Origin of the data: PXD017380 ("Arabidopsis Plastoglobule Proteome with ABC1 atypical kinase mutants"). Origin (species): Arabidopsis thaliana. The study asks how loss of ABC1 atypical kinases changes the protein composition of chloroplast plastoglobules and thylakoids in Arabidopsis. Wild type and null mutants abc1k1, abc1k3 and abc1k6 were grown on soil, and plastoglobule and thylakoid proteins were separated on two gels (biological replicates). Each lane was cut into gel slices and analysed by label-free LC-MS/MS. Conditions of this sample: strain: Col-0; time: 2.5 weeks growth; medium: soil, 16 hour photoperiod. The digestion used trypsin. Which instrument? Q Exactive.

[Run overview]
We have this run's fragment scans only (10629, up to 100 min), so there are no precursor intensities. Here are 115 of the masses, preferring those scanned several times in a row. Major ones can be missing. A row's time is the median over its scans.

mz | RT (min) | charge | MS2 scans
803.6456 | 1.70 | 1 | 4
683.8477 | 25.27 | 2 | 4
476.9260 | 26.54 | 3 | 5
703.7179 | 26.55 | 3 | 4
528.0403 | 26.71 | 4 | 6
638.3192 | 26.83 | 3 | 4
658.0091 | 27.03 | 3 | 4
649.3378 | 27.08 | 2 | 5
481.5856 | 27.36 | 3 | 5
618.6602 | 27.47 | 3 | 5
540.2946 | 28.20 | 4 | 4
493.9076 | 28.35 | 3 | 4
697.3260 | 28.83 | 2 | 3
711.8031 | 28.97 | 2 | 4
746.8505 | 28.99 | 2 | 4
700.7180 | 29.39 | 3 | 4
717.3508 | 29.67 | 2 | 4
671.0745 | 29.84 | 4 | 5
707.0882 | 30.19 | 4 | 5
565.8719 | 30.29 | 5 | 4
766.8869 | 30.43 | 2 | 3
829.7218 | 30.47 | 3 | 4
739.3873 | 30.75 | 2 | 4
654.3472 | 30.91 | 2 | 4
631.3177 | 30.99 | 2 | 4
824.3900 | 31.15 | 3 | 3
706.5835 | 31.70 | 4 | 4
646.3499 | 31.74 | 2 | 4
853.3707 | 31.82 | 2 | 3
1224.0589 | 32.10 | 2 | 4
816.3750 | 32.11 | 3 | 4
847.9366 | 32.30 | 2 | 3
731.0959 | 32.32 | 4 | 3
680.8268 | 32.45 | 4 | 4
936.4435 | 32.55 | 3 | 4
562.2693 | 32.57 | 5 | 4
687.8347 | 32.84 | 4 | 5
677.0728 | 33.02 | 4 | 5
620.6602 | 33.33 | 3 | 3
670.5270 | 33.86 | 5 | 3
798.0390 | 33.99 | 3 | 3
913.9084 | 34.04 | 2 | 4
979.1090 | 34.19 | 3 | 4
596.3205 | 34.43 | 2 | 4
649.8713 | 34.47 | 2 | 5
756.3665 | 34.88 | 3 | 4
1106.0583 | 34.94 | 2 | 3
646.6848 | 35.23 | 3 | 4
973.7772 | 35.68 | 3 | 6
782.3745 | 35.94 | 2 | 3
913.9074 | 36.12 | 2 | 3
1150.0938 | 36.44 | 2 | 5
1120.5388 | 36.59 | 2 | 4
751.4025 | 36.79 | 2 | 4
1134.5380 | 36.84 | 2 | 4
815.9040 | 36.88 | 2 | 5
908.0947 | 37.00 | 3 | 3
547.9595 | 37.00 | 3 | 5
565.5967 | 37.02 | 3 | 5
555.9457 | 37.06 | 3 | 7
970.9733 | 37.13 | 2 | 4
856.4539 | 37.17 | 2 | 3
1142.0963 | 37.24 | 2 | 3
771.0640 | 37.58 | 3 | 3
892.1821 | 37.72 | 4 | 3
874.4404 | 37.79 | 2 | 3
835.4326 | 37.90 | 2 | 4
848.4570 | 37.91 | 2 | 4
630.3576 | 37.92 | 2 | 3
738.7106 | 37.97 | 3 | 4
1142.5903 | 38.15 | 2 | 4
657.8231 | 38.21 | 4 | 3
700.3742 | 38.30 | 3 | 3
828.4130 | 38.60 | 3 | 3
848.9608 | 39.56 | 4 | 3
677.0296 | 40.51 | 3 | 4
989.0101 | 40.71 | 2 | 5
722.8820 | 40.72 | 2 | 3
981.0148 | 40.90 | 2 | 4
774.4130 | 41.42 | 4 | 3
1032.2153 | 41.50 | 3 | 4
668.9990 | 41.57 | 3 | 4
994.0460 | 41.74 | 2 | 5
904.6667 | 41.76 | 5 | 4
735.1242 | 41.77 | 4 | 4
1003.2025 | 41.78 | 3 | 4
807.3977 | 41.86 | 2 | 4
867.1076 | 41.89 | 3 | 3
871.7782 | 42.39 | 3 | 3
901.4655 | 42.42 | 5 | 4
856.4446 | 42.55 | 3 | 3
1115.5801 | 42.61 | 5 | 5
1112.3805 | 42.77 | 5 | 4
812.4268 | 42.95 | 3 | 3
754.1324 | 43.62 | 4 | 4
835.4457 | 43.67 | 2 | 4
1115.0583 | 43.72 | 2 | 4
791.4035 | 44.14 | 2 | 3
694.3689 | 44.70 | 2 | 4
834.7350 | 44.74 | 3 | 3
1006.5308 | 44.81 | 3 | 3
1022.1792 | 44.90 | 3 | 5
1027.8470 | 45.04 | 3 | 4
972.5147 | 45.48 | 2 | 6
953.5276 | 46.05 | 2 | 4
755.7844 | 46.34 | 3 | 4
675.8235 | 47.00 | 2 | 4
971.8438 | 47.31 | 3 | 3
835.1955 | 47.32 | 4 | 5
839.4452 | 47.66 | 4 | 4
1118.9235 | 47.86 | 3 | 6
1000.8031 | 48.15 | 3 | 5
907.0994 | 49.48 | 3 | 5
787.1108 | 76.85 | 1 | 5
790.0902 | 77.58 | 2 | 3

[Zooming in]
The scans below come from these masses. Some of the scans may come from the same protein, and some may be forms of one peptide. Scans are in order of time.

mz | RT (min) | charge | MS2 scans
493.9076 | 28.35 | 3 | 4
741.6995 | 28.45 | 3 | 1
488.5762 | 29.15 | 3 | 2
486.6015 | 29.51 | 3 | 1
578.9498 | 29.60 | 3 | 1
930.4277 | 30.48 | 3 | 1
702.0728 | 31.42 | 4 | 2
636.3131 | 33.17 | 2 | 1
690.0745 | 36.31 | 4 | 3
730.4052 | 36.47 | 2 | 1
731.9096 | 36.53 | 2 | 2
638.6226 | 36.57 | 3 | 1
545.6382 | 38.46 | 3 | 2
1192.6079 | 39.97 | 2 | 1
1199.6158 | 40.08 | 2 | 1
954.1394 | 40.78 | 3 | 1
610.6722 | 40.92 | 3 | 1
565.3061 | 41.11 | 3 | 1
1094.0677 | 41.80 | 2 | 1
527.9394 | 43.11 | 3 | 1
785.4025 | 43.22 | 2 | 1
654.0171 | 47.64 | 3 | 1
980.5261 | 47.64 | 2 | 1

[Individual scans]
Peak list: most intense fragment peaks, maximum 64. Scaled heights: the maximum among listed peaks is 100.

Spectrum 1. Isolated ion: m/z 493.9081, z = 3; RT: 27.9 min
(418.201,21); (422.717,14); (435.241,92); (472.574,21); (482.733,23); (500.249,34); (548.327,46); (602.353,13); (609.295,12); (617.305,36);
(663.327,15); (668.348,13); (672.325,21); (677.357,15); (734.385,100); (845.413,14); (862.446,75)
Interpretation: M(ox)VFSHQGEIPYR
How sure: 0.99
Runners-up: none in contention
Source protein: Ferredoxin--NADP reductase, leaf isozyme 2, chloroplastic (LFNR2, Q8W493)
Assignments:
| m/z | ion |
|---|---|
| 418.201 | y3-NH3+ |
| 422.717 | y7-H2O++ |
| 435.241 | y3+ |
| 472.574 | p-CH4SO+++ |
| 500.249 | y8++ |
| 548.327 | y4+ |
| 617.305 | y10++ |
| 677.357 | y5+ |
| 734.385 | y6+ |
| 845.413 | y7-NH3+ |
| 862.446 | y7+ |

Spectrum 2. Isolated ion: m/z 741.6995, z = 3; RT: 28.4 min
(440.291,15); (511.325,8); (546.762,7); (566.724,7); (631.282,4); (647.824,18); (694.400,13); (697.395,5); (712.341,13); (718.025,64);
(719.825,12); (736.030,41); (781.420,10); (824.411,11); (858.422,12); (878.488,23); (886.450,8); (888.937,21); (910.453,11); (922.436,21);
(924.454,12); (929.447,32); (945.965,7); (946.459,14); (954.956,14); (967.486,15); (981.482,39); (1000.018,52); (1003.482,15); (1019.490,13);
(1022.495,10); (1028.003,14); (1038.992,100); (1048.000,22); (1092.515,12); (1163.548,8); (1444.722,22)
Interpretation: APENFRVDYAISREQANDK
How sure: 0.90
Runners-up: none in contention
Source protein: Ferredoxin--NADP reductase, leaf isozyme 2, chloroplastic (LFNR2, Q8W493)
Assignments:
| m/z | ion |
|---|---|
| 546.762 | b9++ |
| 647.824 | y11++ |
| 736.030 | p-NH3+++ |
| 824.411 | y14-NH3++ |
| 888.937 | b15++ |
| 924.454 | b16++ |
| 929.447 | b8+ |
| 954.956 | y16-NH3++ |
| 981.482 | b17++ |
| 1019.490 | y17-NH3++ |
| 1028.003 | y17++ |
| 1038.992 | b18++ |
| 1092.515 | b9+ |
| 1163.548 | b10+ |

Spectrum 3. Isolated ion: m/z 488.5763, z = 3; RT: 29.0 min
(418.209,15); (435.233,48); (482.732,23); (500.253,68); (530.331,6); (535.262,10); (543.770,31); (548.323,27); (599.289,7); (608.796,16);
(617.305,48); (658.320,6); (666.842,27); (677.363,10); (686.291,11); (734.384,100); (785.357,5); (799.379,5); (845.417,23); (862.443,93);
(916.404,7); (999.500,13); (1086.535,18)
Relative to scan 1, this peptide measures about 16.00 Da lighter. Recurring here: scan 1's y3+, y4+, y5+, y6+, y7+, y8++ and y10++.
Interpretation: MVFSHQGEIPYR
How sure: 0.99
Runners-up: none in contention
Source protein: Ferredoxin--NADP reductase, leaf isozyme 2, chloroplastic (LFNR2, Q8W493)
Assignments:
| m/z | ion |
|---|---|
| 418.209 | y3-NH3+ |
| 435.233 | y3+ |
| 500.253 | y8++ |
| 535.262 | y9-NH3++ |
| 543.770 | y9++ |
| 548.323 | y4+ |
| 608.796 | y10-NH3++ |
| 617.305 | y10++ |
| 658.320 | y11-NH3++ |
| 666.842 | y11++ |
| 677.363 | y5+ |
| 734.384 | y6+ |
| 845.417 | y7-NH3+ |
| 862.443 | y7+ |
| 916.404 | b8+ |
| 999.500 | y8+ |
| 1086.535 | y9+ |

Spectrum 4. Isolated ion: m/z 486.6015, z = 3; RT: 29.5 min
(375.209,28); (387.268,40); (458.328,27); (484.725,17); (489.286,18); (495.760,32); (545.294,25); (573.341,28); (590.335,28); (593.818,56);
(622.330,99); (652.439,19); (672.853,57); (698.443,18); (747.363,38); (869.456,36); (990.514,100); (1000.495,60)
Interpretation: ITGPVGK(cam)EMLMPK
How sure: 0.30
Runners-up: LTGPVGK(cam)EMLMPK (confidence 0.30); ITGPVGKE(cam)MLMPK (confidence 0.05); ITGPVGKEM(cam)LMPK (confidence 0.05); something unlisted (confidence 0.30)
Source protein: Ferredoxin--NADP reductase, leaf isozyme 2, chloroplastic (LFNR2, Q8W493) (or a close relative), if the peptide is right
Assignments (best match):
| m/z | ion |
|---|---|
| 375.209 | y3+ |
| 495.760 | y8++ |
| 545.294 | y9++ |
| 593.818 | y10++ |
| 622.330 | y11++ |
| 672.853 | y12++ |
| 990.514 | y8+ |

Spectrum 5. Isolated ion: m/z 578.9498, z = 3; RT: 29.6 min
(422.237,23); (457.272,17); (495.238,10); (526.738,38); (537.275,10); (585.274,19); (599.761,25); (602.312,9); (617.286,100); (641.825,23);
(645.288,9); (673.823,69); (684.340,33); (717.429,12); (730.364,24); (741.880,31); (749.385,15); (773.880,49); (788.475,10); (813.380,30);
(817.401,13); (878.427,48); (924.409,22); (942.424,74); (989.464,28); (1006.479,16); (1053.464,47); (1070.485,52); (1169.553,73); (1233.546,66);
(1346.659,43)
Interpretation: TSSLLYQEEFDKM(ox)K
How sure: 0.99
Runners-up: none in contention
Source protein: Ferredoxin--NADP reductase, leaf isozyme 2, chloroplastic (LFNR2, Q8W493)
Assignments:
| m/z | ion |
|---|---|
| 422.237 | y3+ |
| 526.738 | y8-H2O++ |
| 537.275 | y4+ |
| 617.286 | y9++ |
| 641.825 | y10-CH4SO++ |
| 673.823 | y10++ |
| 684.340 | y5+ |
| 730.364 | y11++ |
| 741.880 | y12-CH4SO++ |
| 749.385 | y6-CH4SO+ |
| 773.880 | y12++ |
| 813.380 | y6+ |
| 817.401 | y13++ |
| 878.427 | y7-CH4SO+ |
| 924.409 | y7-H2O+ |
| 942.424 | y7+ |
| 1053.464 | y8-NH3+ |
| 1070.485 | y8+ |
| 1169.553 | y9-CH4SO+ |
| 1233.546 | y9+ |

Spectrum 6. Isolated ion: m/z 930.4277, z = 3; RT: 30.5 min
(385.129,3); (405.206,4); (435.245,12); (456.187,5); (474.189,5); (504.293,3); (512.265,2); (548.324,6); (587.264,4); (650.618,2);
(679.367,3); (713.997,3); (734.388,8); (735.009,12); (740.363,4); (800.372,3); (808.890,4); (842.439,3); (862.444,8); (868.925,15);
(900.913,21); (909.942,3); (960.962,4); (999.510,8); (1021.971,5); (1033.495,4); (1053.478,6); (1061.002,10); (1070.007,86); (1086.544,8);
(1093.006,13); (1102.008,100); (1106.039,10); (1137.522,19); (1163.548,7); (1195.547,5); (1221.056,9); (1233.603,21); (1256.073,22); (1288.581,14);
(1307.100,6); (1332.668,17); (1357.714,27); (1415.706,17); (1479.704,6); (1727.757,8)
Relative to scan 1, the neutral mass is about 1309.56 Da heavier. Shared peaks include scan 1's y4+, y6+ and y7+.
Interpretation: ITADDAPGETW(ox)HM(ox)VFSHQGEIPYR
How sure: 0.55
Runners-up: ITADDAP(ox)GETWHM(ox)VFSHQGEIPYR (confidence 0.15); something unlisted (confidence 0.30)
Source protein: Ferredoxin--NADP reductase, leaf isozyme 2, chloroplastic (LFNR2, Q8W493), if the peptide is right
Assignments (best match):
| m/z | ion |
|---|---|
| 548.324 | y4+ |
| 587.264 | b6+ |
| 734.388 | y6+ |
| 740.363 | y12++ |
| 800.372 | y13-NH3++ |
| 808.890 | y13++ |
| 862.444 | y7+ |
| 900.913 | y14-H2O++ |
| 999.510 | y8+ |
| 1053.478 | y17++ |
| 1070.007 | y18-CH4SO++ |
| 1086.544 | y9+ |
| 1093.006 | y18-H2O++ |
| 1102.008 | y18++ |
| 1137.522 | y19++ |
| 1233.603 | y10+ |
| 1332.668 | y11+ |
| 1415.706 | y12-CH4SO+ |
| 1479.704 | y12+ |

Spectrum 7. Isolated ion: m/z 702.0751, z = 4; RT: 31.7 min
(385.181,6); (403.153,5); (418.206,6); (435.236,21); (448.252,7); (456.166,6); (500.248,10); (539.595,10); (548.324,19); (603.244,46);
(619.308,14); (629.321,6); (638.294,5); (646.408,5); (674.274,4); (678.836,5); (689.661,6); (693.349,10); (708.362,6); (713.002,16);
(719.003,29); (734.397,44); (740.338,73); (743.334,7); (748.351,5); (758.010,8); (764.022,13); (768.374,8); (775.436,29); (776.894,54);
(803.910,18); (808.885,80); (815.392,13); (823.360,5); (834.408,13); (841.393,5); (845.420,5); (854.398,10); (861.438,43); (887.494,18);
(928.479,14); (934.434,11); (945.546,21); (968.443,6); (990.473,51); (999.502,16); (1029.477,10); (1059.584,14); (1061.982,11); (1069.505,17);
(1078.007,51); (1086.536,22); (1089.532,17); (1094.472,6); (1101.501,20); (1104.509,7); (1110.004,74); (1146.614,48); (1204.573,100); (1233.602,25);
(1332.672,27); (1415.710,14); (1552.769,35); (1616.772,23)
Compared with scan 1, the neutral mass is about 1325.57 Da heavier. Shared peaks include that scan's y3+, y4+ and y8++.
Interpretation: ITADDAPGETW(diox)HM(ox)VFSHQGEIPYR
How sure: 0.70
Runners-up: ITADDAPGETW(diox)H(ox)MVFSHQGEIPYR (confidence 0.15); something unlisted (confidence 0.15)
Source protein: Ferredoxin--NADP reductase, leaf isozyme 2, chloroplastic (LFNR2, Q8W493)
Assignments (best match):
| m/z | ion |
|---|---|
| 418.206 | y3-NH3+ |
| 435.236 | y3+ |
| 500.248 | y8++ |
| 539.595 | y13+++ |
| 548.324 | y4+ |
| 603.244 | int(PGETW(diox)) |
| 740.338 | y18+++ |
| 764.022 | y19+++ |
| 808.885 | y13++ |
| 823.360 | b22+++ |
| 845.420 | y7-NH3+ |
| 968.443 | y15++ |
| 999.502 | y8+ |
| 1069.505 | y9-NH3+ |
| 1078.007 | y18-CH4SO++ |
| 1086.536 | y9+ |
| 1101.501 | y18-NH3++ |
| 1110.004 | y18++ |
| 1233.602 | y10+ |
| 1332.672 | y11+ |
| 1415.710 | y12-CH4SO+ |
| 1552.769 | y13-CH4SO+ |
| 1616.772 | y13+ |

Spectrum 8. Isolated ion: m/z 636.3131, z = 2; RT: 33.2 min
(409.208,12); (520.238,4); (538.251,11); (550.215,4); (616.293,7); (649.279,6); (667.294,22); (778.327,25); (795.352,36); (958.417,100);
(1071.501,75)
Interpretation: SLLYQEEFDK
How sure: 0.99
Runners-up: none in contention
Source protein: Ferredoxin--NADP reductase, leaf isozyme 2, chloroplastic (LFNR2, Q8W493)
Assignments:
| m/z | ion |
|---|---|
| 409.208 | y3+ |
| 520.238 | y4-H2O+ |
| 538.251 | y4+ |
| 550.215 | int(YQEE) |
| 649.279 | y5-H2O+ |
| 667.294 | y5+ |
| 778.327 | y6-NH3+ |
| 795.352 | y6+ |
| 958.417 | y7+ |
| 1071.501 | y8+ |

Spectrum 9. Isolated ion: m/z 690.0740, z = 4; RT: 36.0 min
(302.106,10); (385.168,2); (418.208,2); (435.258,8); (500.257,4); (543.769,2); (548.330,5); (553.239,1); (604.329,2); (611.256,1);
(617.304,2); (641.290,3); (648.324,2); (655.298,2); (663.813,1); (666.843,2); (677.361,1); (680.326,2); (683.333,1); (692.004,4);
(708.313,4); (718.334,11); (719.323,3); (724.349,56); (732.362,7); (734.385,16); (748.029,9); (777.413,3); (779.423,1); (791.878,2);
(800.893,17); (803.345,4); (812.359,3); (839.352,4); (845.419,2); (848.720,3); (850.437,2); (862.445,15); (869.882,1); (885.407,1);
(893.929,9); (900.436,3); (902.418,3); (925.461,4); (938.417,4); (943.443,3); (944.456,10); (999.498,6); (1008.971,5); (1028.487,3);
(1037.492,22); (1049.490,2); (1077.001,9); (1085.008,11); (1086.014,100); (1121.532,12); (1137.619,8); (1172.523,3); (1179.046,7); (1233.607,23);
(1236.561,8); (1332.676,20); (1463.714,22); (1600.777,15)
Relative to scan 3, this peptide measures about 1293.56 Da heavier. The peaks in common include scan 3's y5+, y6+, y7+, y8+, y8++, y9++, y10++ and y11++.
Interpretation: ITADDAPGETWHMVFSHQGEIPYR
How sure: 0.99
Runners-up: none in contention
Source protein: Ferredoxin--NADP reductase, leaf isozyme 2, chloroplastic (LFNR2, Q8W493)
Assignments:
| m/z | ion |
|---|---|
| 418.208 | y3-NH3+ |
| 500.257 | y8++ |
| 543.769 | y9++ |
| 548.330 | y4+ |
| 617.304 | y10++ |
| 666.843 | y11++ |
| 677.361 | y5+ |
| 692.004 | y17+++ |
| 708.313 | int(PGETWH) |
| 724.349 | y18+++ |
| 732.362 | y12++ |
| 734.385 | y6+ |
| 748.029 | y19+++ |
| 791.878 | y13-H2O++ |
| 800.893 | y13++ |
| 845.419 | y7-NH3+ |
| 862.445 | y7+ |
| 885.407 | y14-NH3++ |
| 893.929 | y14++ |
| 944.456 | y15++ |
| 999.498 | y8+ |
| 1008.971 | y16++ |
| 1028.487 | y17-H2O++ |
| 1037.492 | y17++ |
| 1077.001 | y18-H2O++ |
| 1086.014 | y18++ |
| 1121.532 | y19++ |
| 1179.046 | y20++ |
| 1233.607 | y10+ |
| 1236.561 | y21++ |
| 1332.676 | y11+ |
| 1463.714 | y12+ |
| 1600.777 | y13+ |

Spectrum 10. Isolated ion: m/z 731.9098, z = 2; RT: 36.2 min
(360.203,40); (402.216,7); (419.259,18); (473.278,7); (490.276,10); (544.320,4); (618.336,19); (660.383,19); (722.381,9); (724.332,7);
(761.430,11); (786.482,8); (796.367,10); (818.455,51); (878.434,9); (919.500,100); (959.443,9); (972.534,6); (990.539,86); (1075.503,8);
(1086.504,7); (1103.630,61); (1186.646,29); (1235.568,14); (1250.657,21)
Interpretation: VIM(ox)LATGTGIAPFR
How sure: 0.99
Runners-up: none in contention
Source protein: Ferredoxin--NADP reductase, leaf isozyme 2, chloroplastic (LFNR2, Q8W493)
Assignments:
| m/z | ion |
|---|---|
| 402.216 | y3-NH3+ |
| 473.278 | b4+ |
| 490.276 | y4+ |
| 544.320 | b5+ |
| 660.383 | y6+ |
| 761.430 | y7+ |
| 818.455 | y8+ |
| 919.500 | y9+ |
| 972.534 | y10-H2O+ |
| 990.539 | y10+ |
| 1103.630 | y11+ |
| 1250.657 | y12+ |

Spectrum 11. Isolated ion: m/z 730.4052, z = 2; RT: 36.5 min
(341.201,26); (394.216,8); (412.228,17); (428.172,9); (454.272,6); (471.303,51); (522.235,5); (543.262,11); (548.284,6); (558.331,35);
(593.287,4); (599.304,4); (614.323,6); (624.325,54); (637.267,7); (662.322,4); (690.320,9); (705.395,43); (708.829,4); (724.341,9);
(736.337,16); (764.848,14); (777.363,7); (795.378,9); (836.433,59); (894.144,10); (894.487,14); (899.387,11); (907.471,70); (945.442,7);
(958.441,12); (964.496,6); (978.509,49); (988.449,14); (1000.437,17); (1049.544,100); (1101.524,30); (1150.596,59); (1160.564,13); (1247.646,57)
Interpretation: LVPTAAAMFSPNLK
How sure: 0.99
Runners-up: none in contention
Source protein: hypothetical protein (At1g03030, A0A654EBB4)
Assignments:
| m/z | ion |
|---|---|
| 454.272 | y4-NH3+ |
| 543.262 | int(PTAAAM) |
| 558.331 | y5+ |
| 624.325 | y12++ |
| 705.395 | y6+ |
| 836.433 | y7+ |
| 907.471 | y8+ |
| 978.509 | y9+ |
| 1049.544 | y10+ |
| 1150.596 | y11+ |
| 1247.646 | y12+ |

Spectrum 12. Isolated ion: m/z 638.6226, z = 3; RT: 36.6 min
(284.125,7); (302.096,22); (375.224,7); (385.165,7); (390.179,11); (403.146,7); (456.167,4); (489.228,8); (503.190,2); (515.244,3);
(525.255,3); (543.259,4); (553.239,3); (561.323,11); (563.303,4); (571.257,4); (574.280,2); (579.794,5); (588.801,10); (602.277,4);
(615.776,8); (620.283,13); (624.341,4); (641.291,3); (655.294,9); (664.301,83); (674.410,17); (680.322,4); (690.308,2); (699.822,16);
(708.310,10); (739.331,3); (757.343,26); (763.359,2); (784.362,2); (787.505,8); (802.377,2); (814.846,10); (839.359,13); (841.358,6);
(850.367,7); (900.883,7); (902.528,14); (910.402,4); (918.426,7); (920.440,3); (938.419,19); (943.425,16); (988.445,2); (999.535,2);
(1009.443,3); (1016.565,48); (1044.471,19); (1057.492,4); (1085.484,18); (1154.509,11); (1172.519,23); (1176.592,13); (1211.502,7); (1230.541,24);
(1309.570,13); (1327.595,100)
Compared with scan 9, this peptide measures about 843.42 Da lighter. Moved by the same mass, divided by the ion's charge: scan 9's y10+ to 390.179 (y3+ here), y12+ to 620.283 (y5+ here), y13+ to 757.343 (y6+ here), y17++ to 615.776 (y10++ here), y18++ to 664.301 (y11++ here).
Interpretation: ITADDAPGETWHMVFSH
How sure: 0.99
Runners-up: none in contention
Source protein: Ferredoxin--NADP reductase, leaf isozyme 2, chloroplastic (LFNR2, Q8W493)
Assignments:
| m/z | ion |
|---|---|
| 284.125 | int(DAP) |
| 390.179 | y3+ |
| 403.146 | int(TADD) |
| 515.244 | int(HMVF) |
| 571.257 | int(PGETW) |
| 602.277 | y5-H2O+ |
| 615.776 | y10++ |
| 620.283 | y5+ |
| 655.294 | y11-H2O++ |
| 664.301 | y11++ |
| 699.822 | y12++ |
| 708.310 | int(PGETWH) |
| 739.331 | y6-H2O+ |
| 757.343 | y6+ |
| 814.846 | y14++ |
| 841.358 | y15-H2O++ |
| 850.367 | y15++ |
| 900.883 | y16++ |
| 943.425 | y7+ |
| 1044.471 | y8+ |
| 1230.541 | y10+ |
| 1309.570 | y11-H2O+ |
| 1327.595 | y11+ |

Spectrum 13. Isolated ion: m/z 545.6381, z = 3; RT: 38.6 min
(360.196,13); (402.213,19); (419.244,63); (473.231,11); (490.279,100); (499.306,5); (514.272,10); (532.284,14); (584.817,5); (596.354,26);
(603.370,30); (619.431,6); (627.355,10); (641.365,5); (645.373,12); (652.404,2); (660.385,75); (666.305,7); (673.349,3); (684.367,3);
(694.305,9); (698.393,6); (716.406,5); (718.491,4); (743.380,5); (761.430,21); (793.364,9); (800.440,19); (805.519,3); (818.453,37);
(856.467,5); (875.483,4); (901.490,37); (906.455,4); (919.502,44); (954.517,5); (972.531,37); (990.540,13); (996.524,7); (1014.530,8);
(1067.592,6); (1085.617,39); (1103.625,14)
Relative to scan 10, this peptide measures about 172.09 Da heavier. Recurring here: scan 10's y4+, y6+, y7+, y8+, y9+, y10+ and y11+. Moved by the same mass: scan 10's b4+ to 645.373 (b6+ here), b5+ to 716.406 (b7+ here).
Interpretation: ATVIM(ox)LATGTGIAPFR
How sure: 0.99
Runners-up: none in contention
Source protein: Ferredoxin--NADP reductase, leaf isozyme 2, chloroplastic (LFNR2, Q8W493)
Assignments:
| m/z | ion |
|---|---|
| 360.196 | int(VIM(ox)) |
| 402.213 | y3-NH3+ |
| 419.244 | y3+ |
| 490.279 | y4+ |
| 514.272 | b5-H2O+ |
| 532.284 | b5+ |
| 603.370 | y5+ |
| 627.355 | b6-H2O+ |
| 645.373 | b6+ |
| 652.404 | b7-CH4SO+ |
| 660.385 | y6+ |
| 698.393 | b7-H2O+ |
| 716.406 | b7+ |
| 761.430 | y7+ |
| 800.440 | y8-H2O+ |
| 818.453 | y8+ |
| 856.467 | b9-H2O+ |
| 901.490 | y9-H2O+ |
| 919.502 | y9+ |
| 972.531 | y10-H2O+ |
| 990.540 | y10+ |
| 1014.530 | b11-H2O+ |
| 1085.617 | y11-H2O+ |
| 1103.625 | y11+ |

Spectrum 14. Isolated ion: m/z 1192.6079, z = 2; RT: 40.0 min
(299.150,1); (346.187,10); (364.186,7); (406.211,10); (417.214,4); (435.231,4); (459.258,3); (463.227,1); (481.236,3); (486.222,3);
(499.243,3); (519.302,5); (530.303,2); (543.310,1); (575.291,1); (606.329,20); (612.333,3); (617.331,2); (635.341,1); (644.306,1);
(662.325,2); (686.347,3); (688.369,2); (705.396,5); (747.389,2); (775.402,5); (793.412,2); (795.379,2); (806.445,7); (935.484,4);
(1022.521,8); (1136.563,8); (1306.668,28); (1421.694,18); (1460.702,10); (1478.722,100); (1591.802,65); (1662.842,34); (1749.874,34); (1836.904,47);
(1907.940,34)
Interpretation: LYSIASSALGDLGNSETVSLC(cam)VK
How sure: 0.99
Runners-up: none in contention
Source protein: Ferredoxin--NADP reductase, leaf isozyme 2, chloroplastic (LFNR2, Q8W493)
Assignments:
| m/z | ion |
|---|---|
| 364.186 | b3+ |
| 406.211 | y3+ |
| 459.258 | b4-H2O+ |
| 519.302 | y4+ |
| 530.303 | b5-H2O+ |
| 606.329 | y5+ |
| 617.331 | b6-H2O+ |
| 635.341 | b6+ |
| 688.369 | y6-NH3+ |
| 705.396 | y6+ |
| 775.402 | b8-H2O+ |
| 793.412 | b8+ |
| 806.445 | y7+ |
| 935.484 | y8+ |
| 1022.521 | y9+ |
| 1136.563 | y10+ |
| 1306.668 | y12+ |
| 1421.694 | y13+ |
| 1460.702 | y14-H2O+ |
| 1478.722 | y14+ |
| 1591.802 | y15+ |
| 1662.842 | y16+ |
| 1749.874 | y17+ |
| 1836.904 | y18+ |
| 1907.940 | y19+ |

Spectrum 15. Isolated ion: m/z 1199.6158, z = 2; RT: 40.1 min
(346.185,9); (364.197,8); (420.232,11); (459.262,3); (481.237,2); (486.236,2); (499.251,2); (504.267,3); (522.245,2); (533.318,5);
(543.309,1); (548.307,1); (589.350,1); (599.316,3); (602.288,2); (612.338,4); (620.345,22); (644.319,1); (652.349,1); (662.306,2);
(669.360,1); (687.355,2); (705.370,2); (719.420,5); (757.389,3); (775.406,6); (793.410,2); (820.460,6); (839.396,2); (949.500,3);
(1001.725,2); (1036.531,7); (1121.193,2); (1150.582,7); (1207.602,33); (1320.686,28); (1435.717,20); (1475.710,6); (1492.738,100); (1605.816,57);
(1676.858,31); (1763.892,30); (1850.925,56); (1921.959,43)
Relative to scan 14, this peptide measures about 14.02 Da heavier. Recurring here: scan 14's b8+. Shifted by that mass: scan 14's y3+ to 420.232, y4+ to 533.318, y5+ to 620.345, y6+ to 719.420, y7+ to 820.460.
Interpretation: LYSIASSALGDLGNSETVSLC(pam)VK
How sure: 0.75
Runners-up: something unlisted (confidence 0.25)
Source protein: Ferredoxin--NADP reductase, leaf isozyme 2, chloroplastic (LFNR2, Q8W493), if the peptide is right
Assignments:
| m/z | ion |
|---|---|
| 420.232 | y3+ |
| 459.262 | b4-H2O+ |
| 533.318 | y4+ |
| 548.307 | b5+ |
| 620.345 | y5+ |
| 719.420 | y6+ |
| 775.406 | b8-H2O+ |
| 793.410 | b8+ |
| 820.460 | y7+ |
| 949.500 | y8+ |
| 1036.531 | y9+ |
| 1150.582 | y10+ |
| 1207.602 | y11+ |
| 1320.686 | y12+ |
| 1435.717 | y13+ |
| 1475.710 | y14-NH3+ |
| 1492.738 | y14+ |
| 1605.816 | y15+ |
| 1676.858 | y16+ |
| 1763.892 | y17+ |
| 1850.925 | y18+ |
| 1921.959 | y19+ |

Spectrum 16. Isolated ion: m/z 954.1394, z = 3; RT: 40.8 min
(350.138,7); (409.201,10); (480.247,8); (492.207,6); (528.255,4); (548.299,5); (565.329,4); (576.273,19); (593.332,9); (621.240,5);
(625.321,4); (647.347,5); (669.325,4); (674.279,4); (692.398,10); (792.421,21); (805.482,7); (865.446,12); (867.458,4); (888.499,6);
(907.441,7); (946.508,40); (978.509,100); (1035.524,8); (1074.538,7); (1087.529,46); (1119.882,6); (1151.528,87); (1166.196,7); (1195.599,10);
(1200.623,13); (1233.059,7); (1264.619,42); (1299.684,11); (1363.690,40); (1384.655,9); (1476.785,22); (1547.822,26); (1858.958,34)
Interpretation: AASFDAEVNPPDVAIVLPM(ox)DGFHLYR
How sure: 0.90
Runners-up: none in contention
Source protein: hypothetical protein (At1g03030, A0A654EBB4)
Assignments:
| m/z | ion |
|---|---|
| 350.138 | int(SFD) |
| 480.247 | int(PPDVA) |
| 492.207 | b5+ |
| 576.273 | y9++ |
| 593.332 | int(PPDVAI) |
| 674.279 | b7-H2O+ |
| 792.421 | y6+ |
| 907.441 | y7+ |
| 946.508 | y17-CH4SO++ |
| 978.509 | y17++ |
| 1035.524 | y18++ |
| 1087.529 | y9-CH4SO+ |
| 1151.528 | y9+ |
| 1200.623 | y10-CH4SO+ |
| 1264.619 | y10+ |
| 1299.684 | y11-CH4SO+ |
| 1363.690 | y11+ |
| 1384.655 | b14+ |
| 1476.785 | y12+ |
| 1547.822 | y13+ |
| 1858.958 | y16+ |

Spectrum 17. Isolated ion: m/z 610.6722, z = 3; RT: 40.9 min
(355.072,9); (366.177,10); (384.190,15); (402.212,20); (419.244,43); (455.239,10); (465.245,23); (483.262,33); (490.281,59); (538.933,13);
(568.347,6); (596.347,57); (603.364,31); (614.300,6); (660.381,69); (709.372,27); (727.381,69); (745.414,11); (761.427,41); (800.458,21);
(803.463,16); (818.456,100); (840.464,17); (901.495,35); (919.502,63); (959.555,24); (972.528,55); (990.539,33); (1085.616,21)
Compared with scan 13, the neutral mass is about 195.10 Da heavier. Recurring here: scan 13's y3+, y4+, y5+, y6+, y7+, y8+, y9+ and y10+. Moved by the same mass: scan 13's b5+ to 727.381 (b7+ here), b6+ to 840.464 (b8+ here).
Interpretation: PNATVIMLATGTGIAPFR
How sure: 0.99
Runners-up: none in contention
Source protein: Ferredoxin--NADP reductase, leaf isozyme 2, chloroplastic (LFNR2, Q8W493)
Assignments:
| m/z | ion |
|---|---|
| 366.177 | b4-H2O+ |
| 384.190 | b4+ |
| 402.212 | y3-NH3+ |
| 419.244 | y3+ |
| 465.245 | b5-H2O+ |
| 483.262 | b5+ |
| 490.281 | y4+ |
| 568.347 | a6+ |
| 596.347 | b6+ |
| 603.364 | y5+ |
| 660.381 | y6+ |
| 709.372 | b7-H2O+ |
| 727.381 | b7+ |
| 761.427 | y7+ |
| 818.456 | y8+ |
| 840.464 | b8+ |
| 901.495 | y9-H2O+ |
| 919.502 | y9+ |
| 972.528 | y10-H2O+ |
| 990.539 | y10+ |
| 1085.616 | y11-H2O+ |

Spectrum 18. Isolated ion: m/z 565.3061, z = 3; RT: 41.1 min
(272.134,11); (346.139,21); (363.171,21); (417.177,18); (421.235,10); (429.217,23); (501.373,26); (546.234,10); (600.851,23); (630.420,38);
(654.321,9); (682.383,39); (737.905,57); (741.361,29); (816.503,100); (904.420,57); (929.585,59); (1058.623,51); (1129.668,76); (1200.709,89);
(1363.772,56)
Interpretation: MAQYAAELWELLKK
How sure: 0.99
Runners-up: none in contention
Source protein: Ferredoxin--NADP reductase, leaf isozyme 2, chloroplastic (LFNR2, Q8W493)
Assignments:
| m/z | ion |
|---|---|
| 429.217 | int(ELW) |
| 501.373 | y4+ |
| 600.851 | y10++ |
| 630.420 | y5+ |
| 682.383 | y11++ |
| 737.905 | y12-NH3++ |
| 816.503 | y6+ |
| 929.585 | y7+ |
| 1058.623 | y8+ |
| 1129.668 | y9+ |
| 1200.709 | y10+ |
| 1363.772 | y11+ |

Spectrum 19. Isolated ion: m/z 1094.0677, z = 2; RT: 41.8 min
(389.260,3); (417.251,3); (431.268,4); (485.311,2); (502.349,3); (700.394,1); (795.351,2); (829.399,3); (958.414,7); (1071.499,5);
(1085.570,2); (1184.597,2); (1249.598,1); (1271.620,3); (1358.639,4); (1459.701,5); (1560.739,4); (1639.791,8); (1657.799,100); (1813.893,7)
Against scan 8, this peptide measures about 915.51 Da heavier. Recurring here: that scan's y6+, y7+ and y8+.
Interpretation: LFLGVPTTSSLLYQEEFDK
How sure: 0.99
Runners-up: none in contention
Source protein: Ferredoxin--NADP reductase, leaf isozyme 2, chloroplastic (LFNR2, Q8W493)
Assignments:
| m/z | ion |
|---|---|
| 417.251 | int(FLGV) |
| 431.268 | b4+ |
| 795.351 | y6+ |
| 829.399 | y14++ |
| 958.414 | y7+ |
| 1071.499 | y8+ |
| 1085.570 | p-NH3++ |
| 1184.597 | y9+ |
| 1271.620 | y10+ |
| 1358.639 | y11+ |
| 1459.701 | y12+ |
| 1560.739 | y13+ |
| 1639.791 | y14-H2O+ |
| 1657.799 | y14+ |
| 1813.893 | y16+ |

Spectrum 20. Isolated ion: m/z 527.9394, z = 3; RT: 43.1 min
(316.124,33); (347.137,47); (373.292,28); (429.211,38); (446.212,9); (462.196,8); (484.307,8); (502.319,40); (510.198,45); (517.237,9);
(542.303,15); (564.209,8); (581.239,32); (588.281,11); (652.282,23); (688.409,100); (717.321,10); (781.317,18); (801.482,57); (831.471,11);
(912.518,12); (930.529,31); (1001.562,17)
Interpretation: M(ox)AQYAAELWELLK
How sure: 0.99
Runners-up: none in contention
Source protein: Ferredoxin--NADP reductase, leaf isozyme 2, chloroplastic (LFNR2, Q8W493)
Assignments:
| m/z | ion |
|---|---|
| 347.137 | b3+ |
| 429.211 | int(ELW) |
| 484.307 | y4-H2O+ |
| 502.319 | y4+ |
| 510.198 | b4+ |
| 517.237 | b5-CH4SO+ |
| 564.209 | b5-NH3+ |
| 581.239 | b5+ |
| 652.282 | b6+ |
| 688.409 | y5+ |
| 717.321 | b7-CH4SO+ |
| 781.317 | b7+ |
| 801.482 | y6+ |
| 912.518 | y7-H2O+ |
| 930.529 | y7+ |
| 1001.562 | y8+ |

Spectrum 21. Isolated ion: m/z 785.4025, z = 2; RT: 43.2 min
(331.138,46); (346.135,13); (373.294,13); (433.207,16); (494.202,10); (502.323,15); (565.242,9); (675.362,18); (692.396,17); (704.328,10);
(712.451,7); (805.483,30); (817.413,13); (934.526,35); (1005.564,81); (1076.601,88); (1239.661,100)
Compared with scan 18, the neutral mass is about 124.11 Da lighter. Shifted by that mass: that scan's y6+ to 692.396 (y5+ here), y7+ to 805.483 (y6+ here), y8+ to 934.526 (y7+ here), y9+ to 1005.564 (y8+ here), y10+ to 1076.601 (y9+ here).
Interpretation: MAQYAAELW(kyn)ELLK
How sure: 0.90
Runners-up: none in contention
Source protein: Ferredoxin--NADP reductase, leaf isozyme 2, chloroplastic (LFNR2, Q8W493)
Assignments:
| m/z | ion |
|---|---|
| 331.138 | b3+ |
| 433.207 | int(ELW(kyn)) |
| 494.202 | b4+ |
| 502.323 | y4+ |
| 565.242 | b5+ |
| 675.362 | y5-NH3+ |
| 692.396 | y5+ |
| 805.483 | y6+ |
| 934.526 | y7+ |
| 1005.564 | y8+ |
| 1076.601 | y9+ |
| 1239.661 | y10+ |

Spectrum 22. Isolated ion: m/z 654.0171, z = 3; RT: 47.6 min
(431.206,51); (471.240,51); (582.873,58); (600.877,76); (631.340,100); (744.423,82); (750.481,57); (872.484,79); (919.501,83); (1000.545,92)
Interpretation: DFVSLGDLLQQIDIAQGK
How sure: 0.60
Runners-up: something unlisted (confidence 0.40)
Source protein: Fibrillin-5, chloroplastic (FBN5, Q5M755), if the peptide is right
Assignments:
| m/z | ion |
|---|---|
| 631.340 | y6+ |
| 744.423 | y7+ |
| 872.484 | y8+ |
| 1000.545 | y9+ |

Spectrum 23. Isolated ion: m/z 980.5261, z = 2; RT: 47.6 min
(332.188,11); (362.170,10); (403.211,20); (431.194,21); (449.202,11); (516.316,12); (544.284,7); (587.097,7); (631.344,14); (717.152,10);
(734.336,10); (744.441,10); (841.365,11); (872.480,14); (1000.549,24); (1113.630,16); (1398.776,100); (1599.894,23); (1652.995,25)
Interpretation: DFVSLGDLLQQIDIAQGK
How sure: 0.99
Runners-up: none in contention
Source protein: Fibrillin-5, chloroplastic (FBN5, Q5M755)
Assignments:
| m/z | ion |
|---|---|
| 332.188 | y3+ |
| 362.170 | b3+ |
| 431.194 | b4-H2O+ |
| 449.202 | b4+ |
| 516.316 | y5+ |
| 544.284 | b5-H2O+ |
| 631.344 | y6+ |
| 734.336 | b7+ |
| 872.480 | y8+ |
| 1000.549 | y9+ |
| 1113.630 | y10+ |
| 1398.776 | y13+ |

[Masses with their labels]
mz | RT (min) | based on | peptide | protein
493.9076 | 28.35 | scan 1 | M(ox)VFSHQGEIPYR | LFNR2
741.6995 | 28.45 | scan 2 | APENFRVDYAISREQANDK | LFNR2
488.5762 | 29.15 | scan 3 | MVFSHQGEIPYR | LFNR2
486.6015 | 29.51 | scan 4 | ITGPVGK(cam)EMLMPK (only a guess) | LFNR2 (or a close relative), if the peptide is right
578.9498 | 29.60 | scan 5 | TSSLLYQEEFDKM(ox)K | LFNR2
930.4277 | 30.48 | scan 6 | ITADDAPGETW(ox)HM(ox)VFSHQGEIPYR (uncertain) | LFNR2, if the peptide is right
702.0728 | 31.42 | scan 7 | ITADDAPGETW(diox)HM(ox)VFSHQGEIPYR (site uncertain) | LFNR2
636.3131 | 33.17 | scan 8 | SLLYQEEFDK | LFNR2
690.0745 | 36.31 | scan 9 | ITADDAPGETWHMVFSHQGEIPYR | LFNR2
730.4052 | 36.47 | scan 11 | LVPTAAAMFSPNLK | hypothetical protein (A0A654EBB4)
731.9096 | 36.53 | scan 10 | VIM(ox)LATGTGIAPFR | LFNR2
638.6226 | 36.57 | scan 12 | ITADDAPGETWHMVFSH | LFNR2
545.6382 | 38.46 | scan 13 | ATVIM(ox)LATGTGIAPFR | LFNR2
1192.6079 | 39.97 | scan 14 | LYSIASSALGDLGNSETVSLC(cam)VK | LFNR2
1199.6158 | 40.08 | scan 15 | LYSIASSALGDLGNSETVSLC(pam)VK (uncertain) | LFNR2, if the peptide is right
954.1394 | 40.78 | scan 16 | AASFDAEVNPPDVAIVLPM(ox)DGFHLYR | hypothetical protein (A0A654EBB4)
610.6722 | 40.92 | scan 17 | PNATVIMLATGTGIAPFR | LFNR2
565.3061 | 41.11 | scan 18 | MAQYAAELWELLKK | LFNR2
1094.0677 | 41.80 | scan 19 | LFLGVPTTSSLLYQEEFDK | LFNR2
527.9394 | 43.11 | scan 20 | M(ox)AQYAAELWELLK | LFNR2
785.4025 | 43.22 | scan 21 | MAQYAAELW(kyn)ELLK | LFNR2
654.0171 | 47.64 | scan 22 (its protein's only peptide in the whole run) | DFVSLGDLLQQIDIAQGK (uncertain) | FBN5, if the peptide is right (rests on one peptide)
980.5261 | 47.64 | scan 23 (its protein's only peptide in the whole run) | DFVSLGDLLQQIDIAQGK | FBN5 (rests on one peptide)

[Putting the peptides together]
- Scans 1, 2, 3, 5, 7, 8, 9, 10, 12, 13, 14, 17, 18, 19, 20 and 21: 13 peptides of Ferredoxin--NADP reductase, leaf isozyme 2, chloroplastic (LFNR2, Q8W493). These scans cover residues 103-126, 149-171, 216-233, 255-275, 278-296 and 306-319 of its 369 residues. Scans 4, 6 and 15 may belong here too.
- Scans 11 and 16: 2 peptides of hypothetical protein (At1g03030, A0A654EBB4). These scans cover residues 82-95 and 127-152 of its 301 residues.